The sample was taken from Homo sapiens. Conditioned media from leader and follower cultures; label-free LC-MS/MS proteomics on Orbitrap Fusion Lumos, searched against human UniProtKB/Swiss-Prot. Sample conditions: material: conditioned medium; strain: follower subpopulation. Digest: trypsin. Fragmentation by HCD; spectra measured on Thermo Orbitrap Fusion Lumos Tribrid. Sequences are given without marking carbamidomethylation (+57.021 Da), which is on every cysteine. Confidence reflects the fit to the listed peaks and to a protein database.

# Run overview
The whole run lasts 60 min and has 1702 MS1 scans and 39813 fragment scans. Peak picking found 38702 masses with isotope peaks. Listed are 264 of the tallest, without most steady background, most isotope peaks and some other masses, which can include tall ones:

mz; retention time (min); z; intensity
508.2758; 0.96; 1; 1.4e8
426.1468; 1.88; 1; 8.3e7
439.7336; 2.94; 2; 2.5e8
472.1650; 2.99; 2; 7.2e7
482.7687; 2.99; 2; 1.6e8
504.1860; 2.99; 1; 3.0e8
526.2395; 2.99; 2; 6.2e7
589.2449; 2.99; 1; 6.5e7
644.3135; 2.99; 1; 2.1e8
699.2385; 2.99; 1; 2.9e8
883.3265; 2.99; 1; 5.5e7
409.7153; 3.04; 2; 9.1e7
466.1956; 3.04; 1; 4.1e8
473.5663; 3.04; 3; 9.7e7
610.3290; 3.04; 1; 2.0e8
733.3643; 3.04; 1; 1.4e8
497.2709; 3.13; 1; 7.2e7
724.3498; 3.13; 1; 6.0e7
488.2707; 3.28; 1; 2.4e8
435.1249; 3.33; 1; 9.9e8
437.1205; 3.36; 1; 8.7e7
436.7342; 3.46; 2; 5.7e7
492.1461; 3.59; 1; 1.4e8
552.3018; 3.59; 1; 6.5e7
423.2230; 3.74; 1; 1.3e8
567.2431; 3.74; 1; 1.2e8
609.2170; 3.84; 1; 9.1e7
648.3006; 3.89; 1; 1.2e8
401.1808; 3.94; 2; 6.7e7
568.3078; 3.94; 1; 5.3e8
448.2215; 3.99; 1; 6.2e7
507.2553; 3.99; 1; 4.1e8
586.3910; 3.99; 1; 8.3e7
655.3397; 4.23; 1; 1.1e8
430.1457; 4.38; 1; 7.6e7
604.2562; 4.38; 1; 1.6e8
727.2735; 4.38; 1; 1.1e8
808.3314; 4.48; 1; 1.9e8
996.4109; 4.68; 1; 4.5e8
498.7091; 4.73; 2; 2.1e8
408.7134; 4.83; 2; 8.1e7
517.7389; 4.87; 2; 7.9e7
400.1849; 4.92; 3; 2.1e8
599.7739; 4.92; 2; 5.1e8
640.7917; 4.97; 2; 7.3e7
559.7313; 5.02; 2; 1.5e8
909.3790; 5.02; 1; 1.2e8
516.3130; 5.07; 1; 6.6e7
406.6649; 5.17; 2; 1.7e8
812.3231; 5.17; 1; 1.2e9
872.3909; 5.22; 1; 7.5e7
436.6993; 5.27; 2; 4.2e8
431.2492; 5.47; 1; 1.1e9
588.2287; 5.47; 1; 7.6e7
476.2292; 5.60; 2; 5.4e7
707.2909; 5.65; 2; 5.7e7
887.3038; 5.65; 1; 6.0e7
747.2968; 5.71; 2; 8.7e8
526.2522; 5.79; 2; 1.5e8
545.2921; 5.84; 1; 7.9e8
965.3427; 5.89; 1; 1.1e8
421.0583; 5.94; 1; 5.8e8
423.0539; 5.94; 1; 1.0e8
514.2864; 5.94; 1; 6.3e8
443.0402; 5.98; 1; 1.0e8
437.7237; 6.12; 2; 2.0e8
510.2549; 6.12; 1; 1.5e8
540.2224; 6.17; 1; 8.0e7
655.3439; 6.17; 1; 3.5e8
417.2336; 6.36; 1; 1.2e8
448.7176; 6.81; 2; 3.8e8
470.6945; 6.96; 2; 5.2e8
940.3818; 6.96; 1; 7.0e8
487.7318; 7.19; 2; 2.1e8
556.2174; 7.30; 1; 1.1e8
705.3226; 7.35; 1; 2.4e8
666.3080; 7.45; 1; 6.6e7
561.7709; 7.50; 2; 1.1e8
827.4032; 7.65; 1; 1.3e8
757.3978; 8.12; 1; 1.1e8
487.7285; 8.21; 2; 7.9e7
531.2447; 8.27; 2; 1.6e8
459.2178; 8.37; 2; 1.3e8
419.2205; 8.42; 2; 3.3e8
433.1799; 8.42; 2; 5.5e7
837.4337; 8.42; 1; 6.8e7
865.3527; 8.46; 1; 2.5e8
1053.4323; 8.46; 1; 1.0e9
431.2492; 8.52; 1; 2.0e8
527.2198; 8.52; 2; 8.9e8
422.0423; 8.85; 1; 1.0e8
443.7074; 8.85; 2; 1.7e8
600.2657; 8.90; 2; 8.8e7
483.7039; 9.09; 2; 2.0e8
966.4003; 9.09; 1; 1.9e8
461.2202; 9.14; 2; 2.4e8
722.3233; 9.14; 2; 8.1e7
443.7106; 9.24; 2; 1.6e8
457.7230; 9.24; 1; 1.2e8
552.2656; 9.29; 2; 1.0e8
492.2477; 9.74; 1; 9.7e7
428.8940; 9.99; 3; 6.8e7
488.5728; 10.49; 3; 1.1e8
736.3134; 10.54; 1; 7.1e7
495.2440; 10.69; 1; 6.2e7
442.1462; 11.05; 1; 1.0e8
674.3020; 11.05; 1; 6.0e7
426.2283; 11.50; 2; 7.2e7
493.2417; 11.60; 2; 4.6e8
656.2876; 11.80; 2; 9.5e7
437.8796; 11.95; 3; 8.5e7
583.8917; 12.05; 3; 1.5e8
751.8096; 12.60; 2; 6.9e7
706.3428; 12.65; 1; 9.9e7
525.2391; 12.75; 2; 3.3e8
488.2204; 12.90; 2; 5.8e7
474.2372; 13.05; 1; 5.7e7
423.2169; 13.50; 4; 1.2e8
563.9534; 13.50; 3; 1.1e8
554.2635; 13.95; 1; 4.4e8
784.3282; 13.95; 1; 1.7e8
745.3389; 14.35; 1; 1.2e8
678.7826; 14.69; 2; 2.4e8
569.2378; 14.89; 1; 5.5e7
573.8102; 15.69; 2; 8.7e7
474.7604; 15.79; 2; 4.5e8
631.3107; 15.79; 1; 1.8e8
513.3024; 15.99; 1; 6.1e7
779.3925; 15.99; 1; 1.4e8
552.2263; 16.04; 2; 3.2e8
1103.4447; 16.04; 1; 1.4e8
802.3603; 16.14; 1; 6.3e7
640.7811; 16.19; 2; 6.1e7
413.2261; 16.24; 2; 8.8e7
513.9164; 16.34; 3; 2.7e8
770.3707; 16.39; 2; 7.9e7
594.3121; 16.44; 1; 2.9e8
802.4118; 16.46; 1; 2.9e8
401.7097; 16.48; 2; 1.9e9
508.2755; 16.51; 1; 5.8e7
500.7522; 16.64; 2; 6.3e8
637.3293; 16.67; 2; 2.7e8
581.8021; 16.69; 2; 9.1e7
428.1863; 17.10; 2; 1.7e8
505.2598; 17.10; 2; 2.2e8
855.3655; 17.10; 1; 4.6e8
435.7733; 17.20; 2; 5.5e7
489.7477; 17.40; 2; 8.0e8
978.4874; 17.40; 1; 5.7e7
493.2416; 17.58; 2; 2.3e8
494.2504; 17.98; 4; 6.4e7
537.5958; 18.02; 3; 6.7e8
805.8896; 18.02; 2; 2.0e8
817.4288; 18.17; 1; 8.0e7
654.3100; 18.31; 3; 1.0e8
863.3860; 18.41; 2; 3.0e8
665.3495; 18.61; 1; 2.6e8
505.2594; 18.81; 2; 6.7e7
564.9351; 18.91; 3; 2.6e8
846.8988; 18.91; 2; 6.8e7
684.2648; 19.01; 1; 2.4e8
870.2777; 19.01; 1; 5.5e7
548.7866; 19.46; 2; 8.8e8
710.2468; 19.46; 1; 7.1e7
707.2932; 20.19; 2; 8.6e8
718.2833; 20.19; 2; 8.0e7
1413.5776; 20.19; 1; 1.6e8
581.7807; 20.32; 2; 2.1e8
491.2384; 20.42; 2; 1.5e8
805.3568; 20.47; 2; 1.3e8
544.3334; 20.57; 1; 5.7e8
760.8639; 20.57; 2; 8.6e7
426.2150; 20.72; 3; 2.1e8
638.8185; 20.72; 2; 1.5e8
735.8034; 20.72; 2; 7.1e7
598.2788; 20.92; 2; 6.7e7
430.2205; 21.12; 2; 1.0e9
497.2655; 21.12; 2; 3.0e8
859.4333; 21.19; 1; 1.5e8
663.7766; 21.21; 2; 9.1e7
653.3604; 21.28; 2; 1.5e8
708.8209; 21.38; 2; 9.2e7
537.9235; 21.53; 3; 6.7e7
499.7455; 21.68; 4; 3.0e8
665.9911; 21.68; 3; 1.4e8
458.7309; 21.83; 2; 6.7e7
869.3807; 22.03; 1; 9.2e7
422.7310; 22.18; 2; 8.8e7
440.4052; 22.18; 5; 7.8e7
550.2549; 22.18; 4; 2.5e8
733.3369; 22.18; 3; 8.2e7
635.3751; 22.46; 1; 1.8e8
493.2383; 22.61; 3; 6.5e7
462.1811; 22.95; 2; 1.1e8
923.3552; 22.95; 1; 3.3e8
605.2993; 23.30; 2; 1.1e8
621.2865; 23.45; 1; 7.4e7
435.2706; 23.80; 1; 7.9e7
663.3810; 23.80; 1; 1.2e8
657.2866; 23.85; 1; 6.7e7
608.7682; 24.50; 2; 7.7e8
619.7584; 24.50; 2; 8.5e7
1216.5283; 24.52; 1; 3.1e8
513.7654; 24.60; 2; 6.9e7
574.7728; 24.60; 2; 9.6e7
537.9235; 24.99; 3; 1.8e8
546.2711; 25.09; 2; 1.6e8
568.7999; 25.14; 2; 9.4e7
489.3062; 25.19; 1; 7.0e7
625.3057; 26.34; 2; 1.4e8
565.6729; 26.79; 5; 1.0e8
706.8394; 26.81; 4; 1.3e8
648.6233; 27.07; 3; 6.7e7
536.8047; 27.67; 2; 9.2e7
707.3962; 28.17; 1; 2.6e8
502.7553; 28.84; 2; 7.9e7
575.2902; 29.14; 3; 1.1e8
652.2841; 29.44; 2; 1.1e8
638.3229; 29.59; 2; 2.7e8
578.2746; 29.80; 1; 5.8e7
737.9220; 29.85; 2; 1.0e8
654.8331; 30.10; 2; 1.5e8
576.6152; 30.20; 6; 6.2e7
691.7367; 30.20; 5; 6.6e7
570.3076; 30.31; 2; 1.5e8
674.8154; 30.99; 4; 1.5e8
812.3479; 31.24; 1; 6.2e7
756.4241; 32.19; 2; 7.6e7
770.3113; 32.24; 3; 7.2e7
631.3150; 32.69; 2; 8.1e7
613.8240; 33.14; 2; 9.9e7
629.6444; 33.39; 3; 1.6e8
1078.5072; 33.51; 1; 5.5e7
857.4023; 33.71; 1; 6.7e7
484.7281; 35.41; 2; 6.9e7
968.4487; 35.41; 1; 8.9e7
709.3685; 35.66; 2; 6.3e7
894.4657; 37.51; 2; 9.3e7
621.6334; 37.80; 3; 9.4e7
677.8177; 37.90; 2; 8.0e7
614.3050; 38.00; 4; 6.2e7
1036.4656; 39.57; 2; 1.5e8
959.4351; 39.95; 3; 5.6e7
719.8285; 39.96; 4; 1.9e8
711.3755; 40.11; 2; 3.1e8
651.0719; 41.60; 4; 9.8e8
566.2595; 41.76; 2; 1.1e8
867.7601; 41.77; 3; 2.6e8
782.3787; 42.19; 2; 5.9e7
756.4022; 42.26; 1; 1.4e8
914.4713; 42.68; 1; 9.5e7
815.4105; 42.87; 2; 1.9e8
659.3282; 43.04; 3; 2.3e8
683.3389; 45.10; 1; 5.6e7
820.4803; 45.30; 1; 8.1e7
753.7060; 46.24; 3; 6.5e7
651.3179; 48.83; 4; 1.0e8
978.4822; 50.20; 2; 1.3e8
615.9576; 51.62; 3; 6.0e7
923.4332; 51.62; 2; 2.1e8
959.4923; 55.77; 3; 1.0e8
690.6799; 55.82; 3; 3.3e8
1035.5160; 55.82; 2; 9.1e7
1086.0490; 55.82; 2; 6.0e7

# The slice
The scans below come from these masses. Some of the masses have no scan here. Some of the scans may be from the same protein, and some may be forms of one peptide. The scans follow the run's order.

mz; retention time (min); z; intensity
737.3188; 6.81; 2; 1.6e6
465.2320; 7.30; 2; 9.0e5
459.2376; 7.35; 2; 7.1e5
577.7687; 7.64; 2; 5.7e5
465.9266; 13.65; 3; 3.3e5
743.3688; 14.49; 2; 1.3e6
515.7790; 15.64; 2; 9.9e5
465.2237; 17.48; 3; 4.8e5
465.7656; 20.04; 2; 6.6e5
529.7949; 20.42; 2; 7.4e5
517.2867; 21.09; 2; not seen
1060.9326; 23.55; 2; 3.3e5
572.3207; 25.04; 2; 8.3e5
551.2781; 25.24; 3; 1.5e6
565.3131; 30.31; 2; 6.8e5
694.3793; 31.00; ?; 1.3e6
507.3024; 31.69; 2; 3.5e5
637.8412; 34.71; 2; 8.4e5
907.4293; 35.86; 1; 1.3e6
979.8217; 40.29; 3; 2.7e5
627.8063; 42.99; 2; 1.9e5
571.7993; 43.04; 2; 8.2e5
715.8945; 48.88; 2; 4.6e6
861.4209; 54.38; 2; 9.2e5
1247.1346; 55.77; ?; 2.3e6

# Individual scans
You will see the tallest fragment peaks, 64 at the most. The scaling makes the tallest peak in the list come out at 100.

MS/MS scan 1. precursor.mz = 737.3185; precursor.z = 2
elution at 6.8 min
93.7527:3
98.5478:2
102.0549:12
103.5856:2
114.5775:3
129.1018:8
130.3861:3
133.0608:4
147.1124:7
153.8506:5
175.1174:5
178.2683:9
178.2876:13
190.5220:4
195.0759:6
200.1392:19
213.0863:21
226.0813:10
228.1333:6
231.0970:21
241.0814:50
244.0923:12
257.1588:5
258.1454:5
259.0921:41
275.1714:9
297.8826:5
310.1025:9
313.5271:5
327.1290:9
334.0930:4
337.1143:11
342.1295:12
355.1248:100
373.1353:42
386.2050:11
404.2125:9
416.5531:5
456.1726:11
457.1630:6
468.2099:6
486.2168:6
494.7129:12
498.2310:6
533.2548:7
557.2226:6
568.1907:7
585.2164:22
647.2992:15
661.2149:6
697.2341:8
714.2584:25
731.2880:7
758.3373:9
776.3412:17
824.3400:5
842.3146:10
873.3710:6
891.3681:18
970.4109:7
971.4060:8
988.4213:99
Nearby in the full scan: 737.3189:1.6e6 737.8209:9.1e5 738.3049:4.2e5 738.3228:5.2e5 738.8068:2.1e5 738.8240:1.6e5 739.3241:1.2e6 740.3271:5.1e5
Leading candidate: EENLPDENEEQK
Certainty: confident, 99%
What each peak is:
147.1124,y1+ +K
275.1714,y2+ +Q
404.2125,y3+ +E
533.2548,y4+ +E
647.2992,y5+ +N
776.3412,y6+ +E
891.3681,y7+ +D
988.4213,y8+ +P
494.7129,y8++
259.0921,b2+ +EE
373.1353,b3+ +N
486.2168,b4+ +L
129.1018,y1-H2O+
257.1588,y2-H2O+
258.1454,y2-NH3+
386.2050,y3-H2O+
758.3373,y6-H2O+
970.4109,y8-H2O+
241.0814,b2-H2O+
355.1248,b3-H2O+
468.2099,b4-H2O+
102.0549,a1+
231.0970,a2+
200.1392,int NL-CO
213.0863,int PD
226.0813,int EN-H2O
228.1333,int NL
244.0923,int EN
342.1295,int PDE
456.1726,int PDEN
585.2164,int PDENE
714.2584,int PDENEE
971.4060,y8-H2O+ isotope

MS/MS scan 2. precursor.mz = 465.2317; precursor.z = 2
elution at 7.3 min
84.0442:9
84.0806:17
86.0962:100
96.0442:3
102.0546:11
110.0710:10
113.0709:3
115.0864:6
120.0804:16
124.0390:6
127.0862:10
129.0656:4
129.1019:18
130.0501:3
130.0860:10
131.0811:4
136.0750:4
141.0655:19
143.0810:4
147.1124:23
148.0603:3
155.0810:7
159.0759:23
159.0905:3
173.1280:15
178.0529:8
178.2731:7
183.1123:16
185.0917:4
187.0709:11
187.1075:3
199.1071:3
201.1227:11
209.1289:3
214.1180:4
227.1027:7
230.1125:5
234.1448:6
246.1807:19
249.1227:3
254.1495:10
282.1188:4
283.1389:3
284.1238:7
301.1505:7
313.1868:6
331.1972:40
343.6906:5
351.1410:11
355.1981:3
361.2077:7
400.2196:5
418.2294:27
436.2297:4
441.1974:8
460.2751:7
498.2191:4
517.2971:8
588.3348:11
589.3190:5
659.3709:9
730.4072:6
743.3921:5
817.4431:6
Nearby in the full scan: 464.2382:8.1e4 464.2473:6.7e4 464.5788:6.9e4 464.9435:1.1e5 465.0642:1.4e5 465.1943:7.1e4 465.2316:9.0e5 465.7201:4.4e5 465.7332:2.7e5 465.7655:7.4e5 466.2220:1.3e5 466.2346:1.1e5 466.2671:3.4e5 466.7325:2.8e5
Leading candidate: GEGPEVDVK
Certainty: confident, 99%
What each peak is:
147.1124,y1+ +K
246.1807,y2+ +V
361.2077,y3+ +D
460.2751,y4+ +V
589.3190,y5+ +E
343.6906,y6++ +P
743.3921,y7+ +G
187.0709,b2+ +GE
129.1019,y1-H2O+
130.0860,y1-NH3+
159.0759,a2+
84.0442,immonium E-H2O
84.0806,immonium K-NH3
102.0546,immonium E

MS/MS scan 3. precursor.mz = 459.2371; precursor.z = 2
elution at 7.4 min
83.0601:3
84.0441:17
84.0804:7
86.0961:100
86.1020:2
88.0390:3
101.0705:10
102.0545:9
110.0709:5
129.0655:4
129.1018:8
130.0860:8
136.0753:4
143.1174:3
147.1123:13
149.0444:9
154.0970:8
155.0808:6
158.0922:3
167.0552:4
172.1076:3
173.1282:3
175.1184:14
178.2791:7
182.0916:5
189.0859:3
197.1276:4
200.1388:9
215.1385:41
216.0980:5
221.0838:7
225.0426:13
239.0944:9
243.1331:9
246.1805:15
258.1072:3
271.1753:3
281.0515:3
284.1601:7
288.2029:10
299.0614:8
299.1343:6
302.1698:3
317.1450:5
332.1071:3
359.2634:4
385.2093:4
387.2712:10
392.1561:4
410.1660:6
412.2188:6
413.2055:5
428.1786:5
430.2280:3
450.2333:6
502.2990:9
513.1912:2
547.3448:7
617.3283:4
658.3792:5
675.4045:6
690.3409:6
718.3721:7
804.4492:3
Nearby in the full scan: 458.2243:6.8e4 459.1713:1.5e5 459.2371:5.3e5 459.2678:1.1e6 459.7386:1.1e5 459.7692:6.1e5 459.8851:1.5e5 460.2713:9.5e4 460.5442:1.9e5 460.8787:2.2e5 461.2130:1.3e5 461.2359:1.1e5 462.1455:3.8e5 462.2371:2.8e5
Leading candidate: QATDDVLR
Certainty: confident, 99%
What each peak is:
175.1184,y1+ +R
288.2029,y2+ +L
387.2712,y3+ +V
502.2990,y4+ +D
617.3283,y5+ +D
718.3721,y6+ +T
158.0922,y1-NH3+
271.1753,y2-NH3+
182.0916,b2-H2O+
513.1912,b5-H2O+
101.0705,a1+
172.1076,a2+
450.2333,p-H2O++
332.1071,int TDD
84.0441,immonium Q-NH3
86.0961,immonium L/I
88.0390,immonium D

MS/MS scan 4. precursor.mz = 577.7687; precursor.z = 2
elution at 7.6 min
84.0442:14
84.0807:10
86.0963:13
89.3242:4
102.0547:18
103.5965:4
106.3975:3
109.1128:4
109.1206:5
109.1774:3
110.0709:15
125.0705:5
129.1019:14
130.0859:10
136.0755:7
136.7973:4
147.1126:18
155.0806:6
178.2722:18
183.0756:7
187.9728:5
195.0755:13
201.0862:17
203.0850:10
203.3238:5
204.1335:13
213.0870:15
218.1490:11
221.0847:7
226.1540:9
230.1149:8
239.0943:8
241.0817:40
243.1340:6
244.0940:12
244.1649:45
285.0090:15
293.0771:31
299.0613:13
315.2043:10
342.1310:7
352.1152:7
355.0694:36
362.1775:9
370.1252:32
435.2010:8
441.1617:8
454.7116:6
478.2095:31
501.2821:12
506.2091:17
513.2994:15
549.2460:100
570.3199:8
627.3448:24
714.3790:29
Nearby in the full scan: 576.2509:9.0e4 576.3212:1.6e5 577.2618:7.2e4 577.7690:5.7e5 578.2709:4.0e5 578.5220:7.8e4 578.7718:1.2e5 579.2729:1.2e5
Leading candidate: (pyro)-QEEASGGPTAPK
Certainty: confident, 99%
What each peak is:
147.1126,y1+ +K
244.1649,y2+ +P
315.2043,y3+ +A
513.2994,y5+ +PT
570.3199,y6+ +G
627.3448,y7+ +G
714.3790,y8+ +S
241.0817,b2+ +(pyro)-QE
370.1252,b3+ +E
441.1617,b4+ +A
129.1019,y1-H2O+
130.0859,y1-NH3+
226.1540,y2-H2O+
352.1152,b3-H2O+
84.0442,a1+
213.0870,a2+
342.1310,a3+
84.0807,immonium K-NH3
102.0547,immonium E

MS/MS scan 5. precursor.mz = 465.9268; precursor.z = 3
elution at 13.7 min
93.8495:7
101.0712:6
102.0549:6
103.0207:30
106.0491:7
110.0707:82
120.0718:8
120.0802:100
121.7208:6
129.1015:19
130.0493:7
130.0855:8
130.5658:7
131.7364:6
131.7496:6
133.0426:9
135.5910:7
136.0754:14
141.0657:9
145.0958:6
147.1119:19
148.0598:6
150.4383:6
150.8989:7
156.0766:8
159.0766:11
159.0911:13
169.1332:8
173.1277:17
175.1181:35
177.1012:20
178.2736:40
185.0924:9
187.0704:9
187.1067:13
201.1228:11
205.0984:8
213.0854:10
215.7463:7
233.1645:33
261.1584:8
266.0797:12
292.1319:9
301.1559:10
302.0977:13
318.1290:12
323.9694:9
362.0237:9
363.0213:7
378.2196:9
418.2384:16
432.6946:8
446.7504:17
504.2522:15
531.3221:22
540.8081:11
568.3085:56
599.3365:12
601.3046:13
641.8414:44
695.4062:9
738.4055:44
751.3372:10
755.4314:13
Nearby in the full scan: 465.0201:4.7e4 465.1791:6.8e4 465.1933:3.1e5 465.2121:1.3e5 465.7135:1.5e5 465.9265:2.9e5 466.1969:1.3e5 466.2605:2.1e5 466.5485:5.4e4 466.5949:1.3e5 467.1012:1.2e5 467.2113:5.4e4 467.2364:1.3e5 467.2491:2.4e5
Leading candidate: IFGSVHPVRPMR
Certainty: probable, 90%
What each peak is:
175.1181,y1+ +R
755.4314,y6+
378.2196,y6++
446.7504,y7++ +H
568.3085,y10++ +GSV
641.8414,y11++ +F
261.1584,b2+ +IF
233.1645,a2+
177.1012,int FG-CO
187.1067,int SV
205.0984,int FG
110.0707,immonium H
120.0802,immonium F

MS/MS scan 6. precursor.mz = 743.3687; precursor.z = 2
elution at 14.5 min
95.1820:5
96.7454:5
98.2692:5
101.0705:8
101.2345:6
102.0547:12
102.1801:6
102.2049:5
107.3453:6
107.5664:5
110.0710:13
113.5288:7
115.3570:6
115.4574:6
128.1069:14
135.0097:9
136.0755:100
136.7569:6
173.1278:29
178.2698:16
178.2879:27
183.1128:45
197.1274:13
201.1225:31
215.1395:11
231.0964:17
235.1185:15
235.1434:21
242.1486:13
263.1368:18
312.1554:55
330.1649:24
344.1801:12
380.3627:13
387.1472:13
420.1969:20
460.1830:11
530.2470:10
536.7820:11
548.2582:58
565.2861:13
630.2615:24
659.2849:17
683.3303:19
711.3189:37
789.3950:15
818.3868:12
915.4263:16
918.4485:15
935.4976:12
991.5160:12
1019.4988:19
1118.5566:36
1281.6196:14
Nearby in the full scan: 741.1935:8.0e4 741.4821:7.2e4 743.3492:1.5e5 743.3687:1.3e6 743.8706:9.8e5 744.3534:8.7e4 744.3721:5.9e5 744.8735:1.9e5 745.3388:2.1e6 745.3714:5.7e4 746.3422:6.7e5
Leading candidate: VTEIQPHGGAQYVS
Certainty: probable, 90%
What each peak is:
915.4263,y9+
201.1225,b2+ +VT
330.1649,b3+ +E
1118.5566,b11+
1281.6196,b12+ +Y
183.1128,b2-H2O+
312.1554,b3-H2O+
173.1278,a2+
344.1801,int TEI
420.1969,int QPHG
548.2582,int PHGGAQ
101.0705,immonium Q
102.0547,immonium E
110.0710,immonium H
136.0755,immonium Y

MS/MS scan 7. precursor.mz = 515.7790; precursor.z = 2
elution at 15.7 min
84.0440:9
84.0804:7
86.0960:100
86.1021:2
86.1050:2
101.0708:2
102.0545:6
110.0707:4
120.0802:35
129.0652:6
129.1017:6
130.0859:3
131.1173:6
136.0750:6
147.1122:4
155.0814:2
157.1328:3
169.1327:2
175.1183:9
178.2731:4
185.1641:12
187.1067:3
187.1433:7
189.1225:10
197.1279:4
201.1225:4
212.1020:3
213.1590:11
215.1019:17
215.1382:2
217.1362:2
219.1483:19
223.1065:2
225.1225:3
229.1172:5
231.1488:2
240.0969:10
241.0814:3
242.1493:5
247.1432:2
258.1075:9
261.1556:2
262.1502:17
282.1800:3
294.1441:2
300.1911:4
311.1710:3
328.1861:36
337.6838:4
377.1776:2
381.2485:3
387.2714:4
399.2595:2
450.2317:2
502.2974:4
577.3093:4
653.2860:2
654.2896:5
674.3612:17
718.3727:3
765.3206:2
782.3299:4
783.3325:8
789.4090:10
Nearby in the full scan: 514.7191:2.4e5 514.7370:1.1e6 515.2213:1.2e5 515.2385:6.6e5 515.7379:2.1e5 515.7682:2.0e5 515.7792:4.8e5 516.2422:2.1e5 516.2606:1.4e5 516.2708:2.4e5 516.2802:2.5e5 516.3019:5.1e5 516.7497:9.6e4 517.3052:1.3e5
Leading candidate: LQATDDVLR
Certainty: possible, 45%
What each peak is:
175.1183,y1+ +R
387.2714,y3+ +VL
502.2974,y4+ +D
718.3727,y6+ +TD
789.4090,y7+ +A
242.1493,b2+ +LQ
450.2317,y8-H2O++
225.1225,b2-NH3+
328.1861,int DVL
84.0440,immonium Q-NH3
86.0960,immonium L/I
101.0708,immonium Q

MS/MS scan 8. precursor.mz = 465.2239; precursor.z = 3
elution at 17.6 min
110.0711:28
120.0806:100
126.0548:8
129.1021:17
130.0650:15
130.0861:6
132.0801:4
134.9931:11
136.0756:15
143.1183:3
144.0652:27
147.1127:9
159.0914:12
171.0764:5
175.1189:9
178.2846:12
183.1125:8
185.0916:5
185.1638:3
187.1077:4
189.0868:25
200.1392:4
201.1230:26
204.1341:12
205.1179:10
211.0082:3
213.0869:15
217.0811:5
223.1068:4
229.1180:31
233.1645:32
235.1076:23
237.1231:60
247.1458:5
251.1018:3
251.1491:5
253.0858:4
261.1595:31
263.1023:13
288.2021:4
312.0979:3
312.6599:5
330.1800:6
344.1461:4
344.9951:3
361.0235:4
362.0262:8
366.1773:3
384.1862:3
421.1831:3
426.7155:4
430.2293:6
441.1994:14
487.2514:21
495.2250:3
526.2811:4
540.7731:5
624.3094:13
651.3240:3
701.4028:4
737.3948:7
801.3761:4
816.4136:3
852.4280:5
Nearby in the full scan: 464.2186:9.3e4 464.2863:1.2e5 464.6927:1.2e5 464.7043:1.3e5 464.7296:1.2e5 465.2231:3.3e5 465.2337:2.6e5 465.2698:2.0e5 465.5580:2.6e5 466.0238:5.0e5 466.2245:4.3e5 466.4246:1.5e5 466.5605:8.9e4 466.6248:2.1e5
Leading candidate: DTPDIDIHGPEGK
Certainty: confident, 99%
What each peak is:
147.1127,y1+ +K
204.1341,y2+ +G
430.2293,y4+ +PE
487.2514,y5+ +G
624.3094,y6+ +H
312.6599,y6++
737.3948,y7+ +I
852.4280,y8+ +D
426.7155,y8++
540.7731,y10++ +DI
217.0811,b2+ +DT
129.1021,y1-H2O+
130.0861,y1-NH3+
187.1077,y2-NH3+
189.0868,a2+
344.1461,int DID
366.1773,int DIH
421.1831,int HGPE
441.1994,int PDID
110.0711,immonium H

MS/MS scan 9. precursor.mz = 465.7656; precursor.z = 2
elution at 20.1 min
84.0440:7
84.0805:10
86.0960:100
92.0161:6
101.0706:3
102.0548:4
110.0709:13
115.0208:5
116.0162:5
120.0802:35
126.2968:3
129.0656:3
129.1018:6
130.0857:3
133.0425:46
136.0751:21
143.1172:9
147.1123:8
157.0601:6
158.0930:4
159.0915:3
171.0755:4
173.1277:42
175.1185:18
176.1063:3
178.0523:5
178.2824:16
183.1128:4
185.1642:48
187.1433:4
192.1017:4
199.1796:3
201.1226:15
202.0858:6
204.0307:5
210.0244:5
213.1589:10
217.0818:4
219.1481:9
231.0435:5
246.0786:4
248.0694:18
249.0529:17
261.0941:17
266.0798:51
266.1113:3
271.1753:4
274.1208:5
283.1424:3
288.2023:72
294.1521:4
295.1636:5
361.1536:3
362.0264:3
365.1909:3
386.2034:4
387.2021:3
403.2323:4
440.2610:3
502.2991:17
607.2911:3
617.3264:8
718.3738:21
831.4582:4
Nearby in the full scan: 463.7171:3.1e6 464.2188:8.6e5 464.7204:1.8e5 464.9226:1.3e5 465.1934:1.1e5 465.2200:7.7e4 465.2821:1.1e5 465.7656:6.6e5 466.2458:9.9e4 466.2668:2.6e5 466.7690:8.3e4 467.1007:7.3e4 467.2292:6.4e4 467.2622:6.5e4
Leading candidate: VLTDVDLR
Certainty: confident, 99%
What each peak is:
175.1185,y1+ +R
288.2023,y2+ +L
403.2323,y3+ +D
502.2991,y4+ +V
617.3264,y5+ +D
718.3738,y6+ +T
831.4582,y7+ +L
213.1589,b2+ +VL
158.0930,y1-NH3+
271.1753,y2-NH3+
386.2034,y3-NH3+
185.1642,a2+
86.0960,immonium L/I

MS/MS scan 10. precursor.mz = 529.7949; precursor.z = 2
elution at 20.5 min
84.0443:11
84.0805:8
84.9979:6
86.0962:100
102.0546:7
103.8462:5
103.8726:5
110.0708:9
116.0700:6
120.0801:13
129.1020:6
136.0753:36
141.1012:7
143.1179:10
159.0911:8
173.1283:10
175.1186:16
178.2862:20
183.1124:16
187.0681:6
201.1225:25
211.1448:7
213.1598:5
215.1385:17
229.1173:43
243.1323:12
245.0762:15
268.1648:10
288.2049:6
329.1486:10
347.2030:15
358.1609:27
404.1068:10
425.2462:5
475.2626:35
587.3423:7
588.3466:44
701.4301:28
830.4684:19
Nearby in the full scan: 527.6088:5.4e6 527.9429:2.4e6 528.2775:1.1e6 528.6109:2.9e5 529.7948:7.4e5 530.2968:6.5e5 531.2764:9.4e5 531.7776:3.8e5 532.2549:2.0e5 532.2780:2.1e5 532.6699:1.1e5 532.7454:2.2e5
Leading candidate: LDELLQATR
Certainty: confident, 99%
What each peak is:
175.1186,y1+ +R
347.2030,y3+ +AT
475.2626,y4+ +Q
588.3466,y5+ +L
701.4301,y6+ +L
830.4684,y7+ +E
229.1173,b2+ +LD
358.1609,b3+ +E
201.1225,a2+
215.1385,int EL-CO
243.1323,int EL
245.0762,int DE
84.0443,immonium E-H2O
86.0962,immonium L/I
102.0546,immonium E

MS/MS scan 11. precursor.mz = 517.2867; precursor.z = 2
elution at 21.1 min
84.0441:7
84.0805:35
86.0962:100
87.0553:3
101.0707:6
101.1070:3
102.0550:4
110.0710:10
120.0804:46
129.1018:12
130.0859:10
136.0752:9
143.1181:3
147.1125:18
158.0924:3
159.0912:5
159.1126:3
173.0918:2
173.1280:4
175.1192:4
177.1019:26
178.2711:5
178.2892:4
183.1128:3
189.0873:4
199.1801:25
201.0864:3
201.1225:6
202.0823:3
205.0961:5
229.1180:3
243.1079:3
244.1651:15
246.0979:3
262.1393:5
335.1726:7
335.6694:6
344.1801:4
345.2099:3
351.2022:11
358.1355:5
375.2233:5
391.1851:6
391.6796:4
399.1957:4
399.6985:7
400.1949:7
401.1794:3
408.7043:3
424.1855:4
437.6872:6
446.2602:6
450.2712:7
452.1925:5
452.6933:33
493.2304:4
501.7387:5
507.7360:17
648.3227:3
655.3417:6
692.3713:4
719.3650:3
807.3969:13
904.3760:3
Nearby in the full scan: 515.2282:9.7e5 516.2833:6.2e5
Leading candidate: LLDNQVGFK
Certainty: likely, 80%
What each peak is:
147.1125,y1+ +K
351.2022,y3+ +GF
450.2712,y4+ +V
692.3713,y6+ +NQ
807.3969,y7+ +D
129.1018,y1-H2O+
130.0859,y1-NH3+
199.1801,a2+
358.1355,int DNQ
399.1957,int NQVG
84.0441,immonium Q-NH3
84.0805,immonium K-NH3
86.0962,immonium L/I
87.0553,immonium N
101.0707,immonium Q
101.1070,immonium K
120.0804,immonium F

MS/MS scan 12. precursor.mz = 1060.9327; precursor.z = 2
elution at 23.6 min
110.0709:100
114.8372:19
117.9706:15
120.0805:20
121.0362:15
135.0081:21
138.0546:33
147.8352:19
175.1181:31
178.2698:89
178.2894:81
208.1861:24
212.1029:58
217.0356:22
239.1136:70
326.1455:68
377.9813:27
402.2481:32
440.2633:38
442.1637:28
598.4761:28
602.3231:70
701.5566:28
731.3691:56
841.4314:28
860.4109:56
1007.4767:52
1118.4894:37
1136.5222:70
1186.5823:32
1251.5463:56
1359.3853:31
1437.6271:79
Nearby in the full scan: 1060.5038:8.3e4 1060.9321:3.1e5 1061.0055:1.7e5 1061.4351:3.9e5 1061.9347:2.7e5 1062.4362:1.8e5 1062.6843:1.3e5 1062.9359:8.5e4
Leading candidate: DDPNNQGEDEFEEAEQVR
Certainty: confident, 99%
What each peak is:
175.1181,y1+ +R
402.2481,y3+ +QV
602.3231,y5+ +AE
731.3691,y6+ +E
860.4109,y7+ +E
1007.4767,y8+ +F
1136.5222,y9+ +E
1251.5463,y10+ +D
1437.6271,y12+ +GE
442.1637,b4+
1118.4894,y9-H2O+
212.1029,int PN
326.1455,int PNN
120.0805,immonium F

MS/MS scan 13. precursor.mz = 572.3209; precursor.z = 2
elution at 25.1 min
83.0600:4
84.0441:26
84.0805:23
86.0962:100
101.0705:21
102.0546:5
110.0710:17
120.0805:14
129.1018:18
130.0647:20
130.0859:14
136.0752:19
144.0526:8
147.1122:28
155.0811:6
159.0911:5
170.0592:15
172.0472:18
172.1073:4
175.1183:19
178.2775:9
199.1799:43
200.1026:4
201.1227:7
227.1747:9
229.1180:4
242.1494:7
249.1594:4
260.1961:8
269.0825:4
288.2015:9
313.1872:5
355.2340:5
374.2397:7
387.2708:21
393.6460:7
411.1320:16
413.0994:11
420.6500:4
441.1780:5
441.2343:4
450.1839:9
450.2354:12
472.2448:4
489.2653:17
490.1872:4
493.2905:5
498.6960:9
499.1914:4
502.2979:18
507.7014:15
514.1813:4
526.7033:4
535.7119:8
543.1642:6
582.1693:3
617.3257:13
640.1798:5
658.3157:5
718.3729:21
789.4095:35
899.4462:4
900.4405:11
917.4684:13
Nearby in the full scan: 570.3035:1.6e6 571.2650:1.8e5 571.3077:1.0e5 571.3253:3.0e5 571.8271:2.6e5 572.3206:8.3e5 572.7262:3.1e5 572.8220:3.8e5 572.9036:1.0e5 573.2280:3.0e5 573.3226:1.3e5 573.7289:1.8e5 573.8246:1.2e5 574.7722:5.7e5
Compared with scan 3, the neutral mass is about 226.17 Da heavier. Recurring here: scan 3's y1+, y2+, y3+, y4+, y5+ and y6+.
Leading candidate: LLQATDDVLR
Certainty: confident, 99%
What each peak is:
175.1183,y1+ +R
288.2015,y2+ +L
387.2708,y3+ +V
502.2979,y4+ +D
617.3257,y5+ +D
718.3729,y6+ +T
789.4095,y7+ +A
917.4684,y8+ +Q
227.1747,b2+ +LL
355.2340,b3+ +Q
900.4405,y8-NH3+
450.2354,y8-H2O++
199.1799,a2+
172.1073,int QA-CO
200.1026,int QA
242.1494,int LQ
313.1872,int LQA
84.0441,immonium Q-NH3
86.0962,immonium L/I
101.0705,immonium Q

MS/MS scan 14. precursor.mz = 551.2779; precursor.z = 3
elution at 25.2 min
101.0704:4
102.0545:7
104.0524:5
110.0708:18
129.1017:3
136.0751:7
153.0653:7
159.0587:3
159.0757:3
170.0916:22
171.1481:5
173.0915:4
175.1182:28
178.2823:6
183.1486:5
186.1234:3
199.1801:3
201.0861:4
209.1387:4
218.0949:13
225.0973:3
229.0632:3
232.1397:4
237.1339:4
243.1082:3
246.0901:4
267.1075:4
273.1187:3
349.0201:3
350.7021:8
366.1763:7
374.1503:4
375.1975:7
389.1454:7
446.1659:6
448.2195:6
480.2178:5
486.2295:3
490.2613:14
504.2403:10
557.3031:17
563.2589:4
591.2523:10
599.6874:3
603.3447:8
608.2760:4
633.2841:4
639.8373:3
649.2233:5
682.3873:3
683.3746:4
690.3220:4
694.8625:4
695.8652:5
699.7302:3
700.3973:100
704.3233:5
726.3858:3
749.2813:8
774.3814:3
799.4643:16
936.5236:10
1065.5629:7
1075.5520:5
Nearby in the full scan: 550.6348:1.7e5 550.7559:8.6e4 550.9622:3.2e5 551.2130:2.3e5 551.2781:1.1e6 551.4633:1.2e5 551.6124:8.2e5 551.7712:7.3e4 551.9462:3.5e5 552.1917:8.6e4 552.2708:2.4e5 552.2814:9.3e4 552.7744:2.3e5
Leading candidate: NMQNVEHVPLSLDR
Certainty: confident, 99%
What each peak is:
175.1182,y1+ +R
490.2613,y4+ +SLD
603.3447,y5+ +L
700.3973,y6+ +P
350.7021,y6++
799.4643,y7+ +V
936.5236,y8+ +H
1065.5629,y9+ +E
639.8373,y11++ +NV
246.0901,b2+ +NM
374.1503,b3+ +Q
273.1187,y2-NH3+
682.3873,y6-H2O+
683.3746,y6-NH3+
694.8625,y12-H2O++
229.0632,b2-NH3+
218.0949,a2+
209.1387,int HV-CO
237.1339,int HV
243.1082,int QN
267.1075,int EH
366.1763,int VEH
480.2178,int NVEH
101.0704,immonium Q
102.0545,immonium E
104.0524,immonium M
110.0708,immonium H

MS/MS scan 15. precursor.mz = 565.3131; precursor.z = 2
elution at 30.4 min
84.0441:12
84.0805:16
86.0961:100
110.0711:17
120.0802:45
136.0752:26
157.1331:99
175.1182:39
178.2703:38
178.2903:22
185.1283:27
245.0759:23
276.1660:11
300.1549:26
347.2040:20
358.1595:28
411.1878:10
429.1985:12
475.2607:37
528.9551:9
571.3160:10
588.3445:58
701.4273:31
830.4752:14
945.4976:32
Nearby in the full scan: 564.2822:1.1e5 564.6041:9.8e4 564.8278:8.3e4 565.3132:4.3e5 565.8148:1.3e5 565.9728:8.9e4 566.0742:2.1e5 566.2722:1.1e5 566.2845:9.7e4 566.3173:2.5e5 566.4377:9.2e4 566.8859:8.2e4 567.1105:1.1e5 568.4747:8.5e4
Relative to scan 10, this peptide measures about 71.04 Da heavier. Shared peaks include scan 10's y1+, y3+, y4+, y5+, y6+ and y7+. Shifted by that mass: that scan's b2+ to 300.1549 (b3+ here), b3+ to 429.1985 (b4+ here).
Leading candidate: ALDELLQATR
Certainty: confident, 99%
What each peak is:
175.1182,y1+ +R
276.1660,y2+ +T
347.2040,y3+ +A
475.2607,y4+ +Q
588.3445,y5+ +L
701.4273,y6+ +L
830.4752,y7+ +E
945.4976,y8+ +D
185.1283,b2+ +AL
300.1549,b3+ +D
429.1985,b4+ +E
571.3160,y5-NH3+
411.1878,b4-H2O+
157.1331,a2+
245.0759,int DE
358.1595,int LDE
84.0441,immonium E-H2O
86.0961,immonium L/I

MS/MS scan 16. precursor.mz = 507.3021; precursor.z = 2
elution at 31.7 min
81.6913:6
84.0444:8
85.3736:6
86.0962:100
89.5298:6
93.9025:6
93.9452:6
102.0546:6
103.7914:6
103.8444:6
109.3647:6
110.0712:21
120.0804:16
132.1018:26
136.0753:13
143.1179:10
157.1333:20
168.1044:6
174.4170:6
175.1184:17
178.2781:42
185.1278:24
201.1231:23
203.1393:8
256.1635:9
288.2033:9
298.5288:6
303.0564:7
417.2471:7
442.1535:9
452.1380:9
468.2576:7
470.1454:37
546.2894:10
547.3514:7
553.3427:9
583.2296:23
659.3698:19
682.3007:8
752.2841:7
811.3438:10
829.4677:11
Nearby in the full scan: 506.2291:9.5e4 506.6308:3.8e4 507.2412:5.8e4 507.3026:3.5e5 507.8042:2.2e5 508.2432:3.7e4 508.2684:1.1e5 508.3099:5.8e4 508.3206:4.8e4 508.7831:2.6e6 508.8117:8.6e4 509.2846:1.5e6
Leading candidate: LAAVLEELR
Certainty: confident, 99%
What each peak is:
175.1184,y1+ +R
288.2033,y2+ +L
417.2471,y3+ +E
546.2894,y4+ +E
659.3698,y5+ +L
829.4677,y7+ +AV
185.1278,b2+ +LA
256.1635,b3+ +A
157.1333,a2+
84.0444,immonium E-H2O
86.0962,immonium L/I
102.0546,immonium E

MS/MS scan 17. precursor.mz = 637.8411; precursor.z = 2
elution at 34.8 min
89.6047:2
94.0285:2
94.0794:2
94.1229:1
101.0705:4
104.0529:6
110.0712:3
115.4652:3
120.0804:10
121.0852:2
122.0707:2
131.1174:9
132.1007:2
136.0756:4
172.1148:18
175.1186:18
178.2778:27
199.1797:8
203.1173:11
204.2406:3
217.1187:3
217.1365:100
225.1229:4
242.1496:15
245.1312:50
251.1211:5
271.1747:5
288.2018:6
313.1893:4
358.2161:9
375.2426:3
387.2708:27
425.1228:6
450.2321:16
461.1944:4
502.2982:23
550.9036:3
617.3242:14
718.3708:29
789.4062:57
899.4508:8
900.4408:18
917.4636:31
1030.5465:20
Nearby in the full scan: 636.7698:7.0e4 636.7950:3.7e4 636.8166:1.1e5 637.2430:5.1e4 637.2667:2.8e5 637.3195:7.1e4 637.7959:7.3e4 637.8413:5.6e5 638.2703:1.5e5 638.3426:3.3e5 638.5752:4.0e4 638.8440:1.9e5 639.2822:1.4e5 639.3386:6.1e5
Against scan 13, the neutral mass is about 131.04 Da heavier. Shared peaks include that scan's y1+, y2+, y3+, y4+, y5+, y6+, y7+ and y8+. Shifted by that mass: scan 13's b2+ to 358.2161 (b3+ here).
Leading candidate: MLLQATDDVLR
Certainty: confident, 99%
What each peak is:
175.1186,y1+ +R
288.2018,y2+ +L
387.2708,y3+ +V
502.2982,y4+ +D
617.3242,y5+ +D
718.3708,y6+ +T
789.4062,y7+ +A
917.4636,y8+ +Q
1030.5465,y9+ +L
245.1312,b2+ +ML
358.2161,b3+ +L
271.1747,y2-NH3+
899.4508,y8-H2O+
900.4408,y8-NH3+
450.2321,y8-H2O++
217.1365,a2+
242.1496,int LQ
101.0705,immonium Q
104.0529,immonium M

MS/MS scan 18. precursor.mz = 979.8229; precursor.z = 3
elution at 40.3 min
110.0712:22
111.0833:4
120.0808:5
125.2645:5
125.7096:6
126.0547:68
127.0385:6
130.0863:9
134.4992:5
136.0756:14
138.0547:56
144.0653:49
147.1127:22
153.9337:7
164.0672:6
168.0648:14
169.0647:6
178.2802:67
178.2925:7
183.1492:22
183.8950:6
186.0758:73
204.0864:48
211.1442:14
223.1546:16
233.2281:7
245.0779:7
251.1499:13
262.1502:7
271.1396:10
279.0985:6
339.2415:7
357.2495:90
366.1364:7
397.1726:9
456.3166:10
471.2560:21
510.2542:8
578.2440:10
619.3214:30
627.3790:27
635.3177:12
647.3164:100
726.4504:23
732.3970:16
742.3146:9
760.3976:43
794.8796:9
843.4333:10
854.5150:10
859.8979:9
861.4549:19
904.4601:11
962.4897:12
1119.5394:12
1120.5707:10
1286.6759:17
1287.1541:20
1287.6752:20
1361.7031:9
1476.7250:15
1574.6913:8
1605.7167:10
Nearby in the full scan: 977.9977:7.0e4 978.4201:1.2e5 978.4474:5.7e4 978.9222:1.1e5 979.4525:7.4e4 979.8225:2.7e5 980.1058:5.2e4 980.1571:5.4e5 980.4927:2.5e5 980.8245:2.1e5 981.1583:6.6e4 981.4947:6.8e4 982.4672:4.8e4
Leading candidate: YDLSRPTASQLEDELQVGNVPLK plus O-linked sugar of composition HexNAc1Hex1 (+365.132 Da), site not determined
Certainty: probable, 90%
What each peak is:
147.1127,y1+ +K
357.2495,y3+ +PL
456.3166,y4+ +V
627.3790,y6+ +GN
726.4504,y7+ +V
854.5150,y8+ +Q
279.0985,b2+ +YD
635.3177,b5+ +LSR
904.4601,b8+ +PTA
1119.5394,b10+ +SQ
1476.7250,b13+ +LED
1605.7167,b14+ +E
130.0863,y1-NH3+
339.2415,y3-H2O+
861.4549,y16-H2O++
138.0547,HexNAc fragment
144.0653,HexNAc fragment
168.0648,HexNAc-2H2O
186.0758,HexNAc-H2O
204.0864,HexNAc
366.1364,HexHexNAc
1286.6759,Y0++
183.1492,int PL-CO
211.1442,int PL
245.0779,int ED
271.1396,int VGN
136.0756,immonium Y

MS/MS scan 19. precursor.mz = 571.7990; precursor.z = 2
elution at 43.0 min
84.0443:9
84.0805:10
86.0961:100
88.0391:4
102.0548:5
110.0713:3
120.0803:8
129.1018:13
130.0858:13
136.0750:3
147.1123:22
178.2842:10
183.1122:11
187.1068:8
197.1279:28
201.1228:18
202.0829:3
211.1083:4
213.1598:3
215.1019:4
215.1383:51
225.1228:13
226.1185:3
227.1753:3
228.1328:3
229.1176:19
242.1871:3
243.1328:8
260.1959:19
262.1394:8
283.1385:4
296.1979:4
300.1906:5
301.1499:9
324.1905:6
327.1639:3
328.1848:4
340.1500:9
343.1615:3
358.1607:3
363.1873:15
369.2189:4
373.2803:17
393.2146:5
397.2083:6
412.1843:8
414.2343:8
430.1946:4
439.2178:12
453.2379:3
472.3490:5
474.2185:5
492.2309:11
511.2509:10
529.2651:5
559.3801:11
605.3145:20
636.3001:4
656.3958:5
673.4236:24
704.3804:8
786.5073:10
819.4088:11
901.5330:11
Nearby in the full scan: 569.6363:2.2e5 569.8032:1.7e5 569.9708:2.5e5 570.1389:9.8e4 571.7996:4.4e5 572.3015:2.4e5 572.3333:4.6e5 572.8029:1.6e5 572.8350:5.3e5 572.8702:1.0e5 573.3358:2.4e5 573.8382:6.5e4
Leading candidate: (pyro)-QVIDVLETDK
Certainty: confident, 99%
What each peak is:
147.1123,y1+ +K
262.1394,y2+ +D
363.1873,y3+ +T
492.2309,y4+ +E
605.3145,y5+ +L
704.3804,y6+ +V
819.4088,y7+ +D
211.1083,b2+ +(pyro)-QV
324.1905,b3+ +I
439.2178,b4+ +D
129.1018,y1-H2O+
130.0858,y1-NH3+
474.2185,y4-H2O+
84.0443,a1+
183.1122,a2+
296.1979,a3+
328.1848,int VID
84.0805,immonium K-NH3
86.0961,immonium L/I
88.0391,immonium D
102.0548,immonium E
Probably mixed in: ELDLNSVLLK, 2+, precursor 572.33. Ions: b2+ 243.1328, y2+ 260.1959, b3+ 358.1607, y3+ 373.2803, y4+ 472.3490, y5+ 559.3801, y6+ 673.4236, y7+ 786.5073, y8+ 901.5330

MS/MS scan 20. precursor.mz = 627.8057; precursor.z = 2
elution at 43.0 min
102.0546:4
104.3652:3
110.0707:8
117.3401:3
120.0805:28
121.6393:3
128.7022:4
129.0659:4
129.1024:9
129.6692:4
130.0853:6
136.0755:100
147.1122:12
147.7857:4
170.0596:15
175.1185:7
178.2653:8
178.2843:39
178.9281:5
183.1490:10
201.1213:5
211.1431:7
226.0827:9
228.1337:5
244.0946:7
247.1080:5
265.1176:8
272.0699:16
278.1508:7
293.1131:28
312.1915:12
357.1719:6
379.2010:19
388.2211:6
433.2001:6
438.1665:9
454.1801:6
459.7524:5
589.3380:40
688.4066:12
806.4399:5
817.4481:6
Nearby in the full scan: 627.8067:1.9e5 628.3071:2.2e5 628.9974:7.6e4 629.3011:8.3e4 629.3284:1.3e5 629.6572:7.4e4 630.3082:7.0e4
Leading candidate: (pyro)-QYYEVPITMK
Certainty: confident, 99%
What each peak is:
147.1122,y1+ +K
278.1508,y2+ +M
379.2010,y3+ +T
589.3380,y5+ +PI
688.4066,y6+ +V
817.4481,y7+ +E
438.1665,b3+ +(pyro)-QYY
129.1024,y1-H2O+
130.0853,y1-NH3+
247.1080,a2+
183.1490,int PI-CO
211.1431,int PI
265.1176,int YE-CO
293.1131,int YE
312.1915,int PIT
102.0546,immonium E
136.0755,immonium Y

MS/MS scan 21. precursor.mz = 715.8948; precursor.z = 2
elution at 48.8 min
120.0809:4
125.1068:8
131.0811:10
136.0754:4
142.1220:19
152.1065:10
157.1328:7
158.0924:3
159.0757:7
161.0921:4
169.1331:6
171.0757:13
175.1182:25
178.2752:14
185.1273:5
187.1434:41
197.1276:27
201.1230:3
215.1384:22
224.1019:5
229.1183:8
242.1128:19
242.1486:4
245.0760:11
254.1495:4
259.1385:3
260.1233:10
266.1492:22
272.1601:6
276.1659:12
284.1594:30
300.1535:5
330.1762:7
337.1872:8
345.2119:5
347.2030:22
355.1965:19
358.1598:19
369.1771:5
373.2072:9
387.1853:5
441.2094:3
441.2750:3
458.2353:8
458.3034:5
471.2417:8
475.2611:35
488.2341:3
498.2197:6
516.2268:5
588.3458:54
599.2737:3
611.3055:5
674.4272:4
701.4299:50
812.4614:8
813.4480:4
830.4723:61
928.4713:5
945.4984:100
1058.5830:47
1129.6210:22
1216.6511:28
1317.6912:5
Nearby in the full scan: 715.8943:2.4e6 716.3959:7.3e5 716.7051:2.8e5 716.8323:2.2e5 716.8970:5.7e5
Against scan 15, this peptide measures about 301.16 Da heavier. The peaks in common include that scan's y1+, y2+, y3+, y4+, y5+, y6+, y7+ and y8+.
Leading candidate: LTSALDELLQATR
Certainty: confident, 99%
What each peak is:
175.1182,y1+ +R
276.1659,y2+ +T
347.2030,y3+ +A
475.2611,y4+ +Q
588.3458,y5+ +L
701.4299,y6+ +L
830.4723,y7+ +E
945.4984,y8+ +D
1058.5830,y9+ +L
1129.6210,y10+ +A
1216.6511,y11+ +S
1317.6912,y12+ +T
215.1384,b2+ +LT
373.2072,b4+ +SA
158.0924,y1-NH3+
259.1385,y2-NH3+
330.1762,y3-NH3+
458.2353,y4-NH3+
812.4614,y7-H2O+
813.4480,y7-NH3+
928.4713,y8-NH3+
197.1276,b2-H2O+
284.1594,b3-H2O+
355.1965,b4-H2O+
187.1434,a2+
345.2119,a4+
131.0811,int SA-CO
157.1328,int AL-CO
159.0757,int SA
185.1273,int AL
201.1230,int LD-CO
229.1183,int LD
242.1128,int TSA-H2O
242.1486,int LQ
245.0760,int DE
254.1495,int SAL-H2O
260.1233,int TSA
272.1601,int SAL
300.1535,int ALD
358.1598,int LDE
387.1853,int SALD
471.2417,int LDEL

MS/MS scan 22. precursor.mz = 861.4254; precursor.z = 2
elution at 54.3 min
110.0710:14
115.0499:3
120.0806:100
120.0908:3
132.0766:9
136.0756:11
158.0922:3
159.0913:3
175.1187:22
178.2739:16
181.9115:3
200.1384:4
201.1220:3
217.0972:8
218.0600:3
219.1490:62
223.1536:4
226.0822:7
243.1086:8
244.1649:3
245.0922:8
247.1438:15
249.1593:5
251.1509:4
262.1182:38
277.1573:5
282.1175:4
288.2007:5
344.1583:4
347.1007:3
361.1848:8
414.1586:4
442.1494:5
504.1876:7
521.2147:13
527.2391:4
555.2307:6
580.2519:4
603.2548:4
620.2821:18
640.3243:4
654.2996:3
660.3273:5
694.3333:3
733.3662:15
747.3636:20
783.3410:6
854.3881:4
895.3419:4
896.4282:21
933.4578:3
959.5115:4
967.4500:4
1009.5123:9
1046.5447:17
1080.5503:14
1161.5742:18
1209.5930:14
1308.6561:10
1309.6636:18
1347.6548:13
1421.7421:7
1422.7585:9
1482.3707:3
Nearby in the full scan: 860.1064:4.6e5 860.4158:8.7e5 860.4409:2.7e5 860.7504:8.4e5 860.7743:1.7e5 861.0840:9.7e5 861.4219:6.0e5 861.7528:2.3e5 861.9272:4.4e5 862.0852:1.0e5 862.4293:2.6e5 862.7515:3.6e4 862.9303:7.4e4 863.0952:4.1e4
Leading candidate: FNIWDSVLSNEEIR
Certainty: confident, 99%
What each peak is:
175.1187,y1+ +R
288.2007,y2+ +I
660.3273,y5+ +NEE
747.3636,y6+ +S
959.5115,y8+ +VL
1046.5447,y9+ +S
1161.5742,y10+ +D
1347.6548,y11+ +W
262.1182,b2+ +FN
158.0922,y1-NH3+
245.0922,b2-NH3+
120.0806,immonium F
159.0913,immonium W

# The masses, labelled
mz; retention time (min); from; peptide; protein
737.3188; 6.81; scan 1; EENLPDENEEQK; GOLIM4
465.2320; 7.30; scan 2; GEGPEVDVK; AHNAK
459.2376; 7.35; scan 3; QATDDVLR; PTX3
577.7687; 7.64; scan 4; (pyro)-QEEASGGPTAPK; VASP
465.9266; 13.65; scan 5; IFGSVHPVRPMR; PTX3
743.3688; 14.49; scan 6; VTEIQPHGGAQYVS; PTX3
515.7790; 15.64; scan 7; LQATDDVLR (only a guess); PTX3, if the peptide is right
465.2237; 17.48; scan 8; DTPDIDIHGPEGK; AHNAK
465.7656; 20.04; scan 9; VLTDVDLR; CCDC80
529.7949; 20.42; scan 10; LDELLQATR; PTX3
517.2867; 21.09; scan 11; LLDNQVGFK (uncertain); PSMB1, if the peptide is right
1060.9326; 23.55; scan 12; DDPNNQGEDEFEEAEQVR; GOLIM4
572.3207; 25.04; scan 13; LLQATDDVLR; PTX3
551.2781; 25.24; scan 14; NMQNVEHVPLSLDR; PSMB1
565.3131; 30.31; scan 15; ALDELLQATR; PTX3
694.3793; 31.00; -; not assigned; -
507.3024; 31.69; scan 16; LAAVLEELR; PTX3
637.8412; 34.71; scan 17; MLLQATDDVLR; PTX3
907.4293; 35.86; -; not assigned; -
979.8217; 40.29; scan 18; YDLSRPTASQLEDELQVGNVPLK with O-linked sugar of composition HexNAc1Hex1 (+365.132 Da) (unlocalised); CCDC80
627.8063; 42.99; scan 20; (pyro)-QYYEVPITMK; CCDC80
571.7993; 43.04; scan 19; (pyro)-QVIDVLETDK; NUCB2
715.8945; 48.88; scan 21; LTSALDELLQATR; PTX3
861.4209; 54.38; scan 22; FNIWDSVLSNEEIR; PTX3
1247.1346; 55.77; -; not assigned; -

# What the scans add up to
- Scans 1 and 12: 2 peptides of Golgi integral membrane protein 4 (GOLIM4, O00461). These scans cover residues 552-581 of its 696 residues.
- Scans 2 and 8: 2 peptides of Neuroblast differentiation-associated protein AHNAK (AHNAK, Q09666). These scans cover residues 1397-1405 and 4099-4111 of its 5890 residues.
- Scans 3, 5, 6, 10, 13, 15, 16, 17, 21 and 22: 10 peptides of Pentraxin-related protein PTX3 (PTX3, P26022). These scans cover residues 72-82, 113-125, 149-157, 192-203, 336-349 and 368-381 of its 381 residues. Scan 7 may belong here too.
- Scans 9, 18 and 20: 3 peptides of Coiled-coil domain-containing protein 80 (CCDC80, Q76M96). These scans cover residues 510-532, 715-722 and 725-734 of its 950 residues.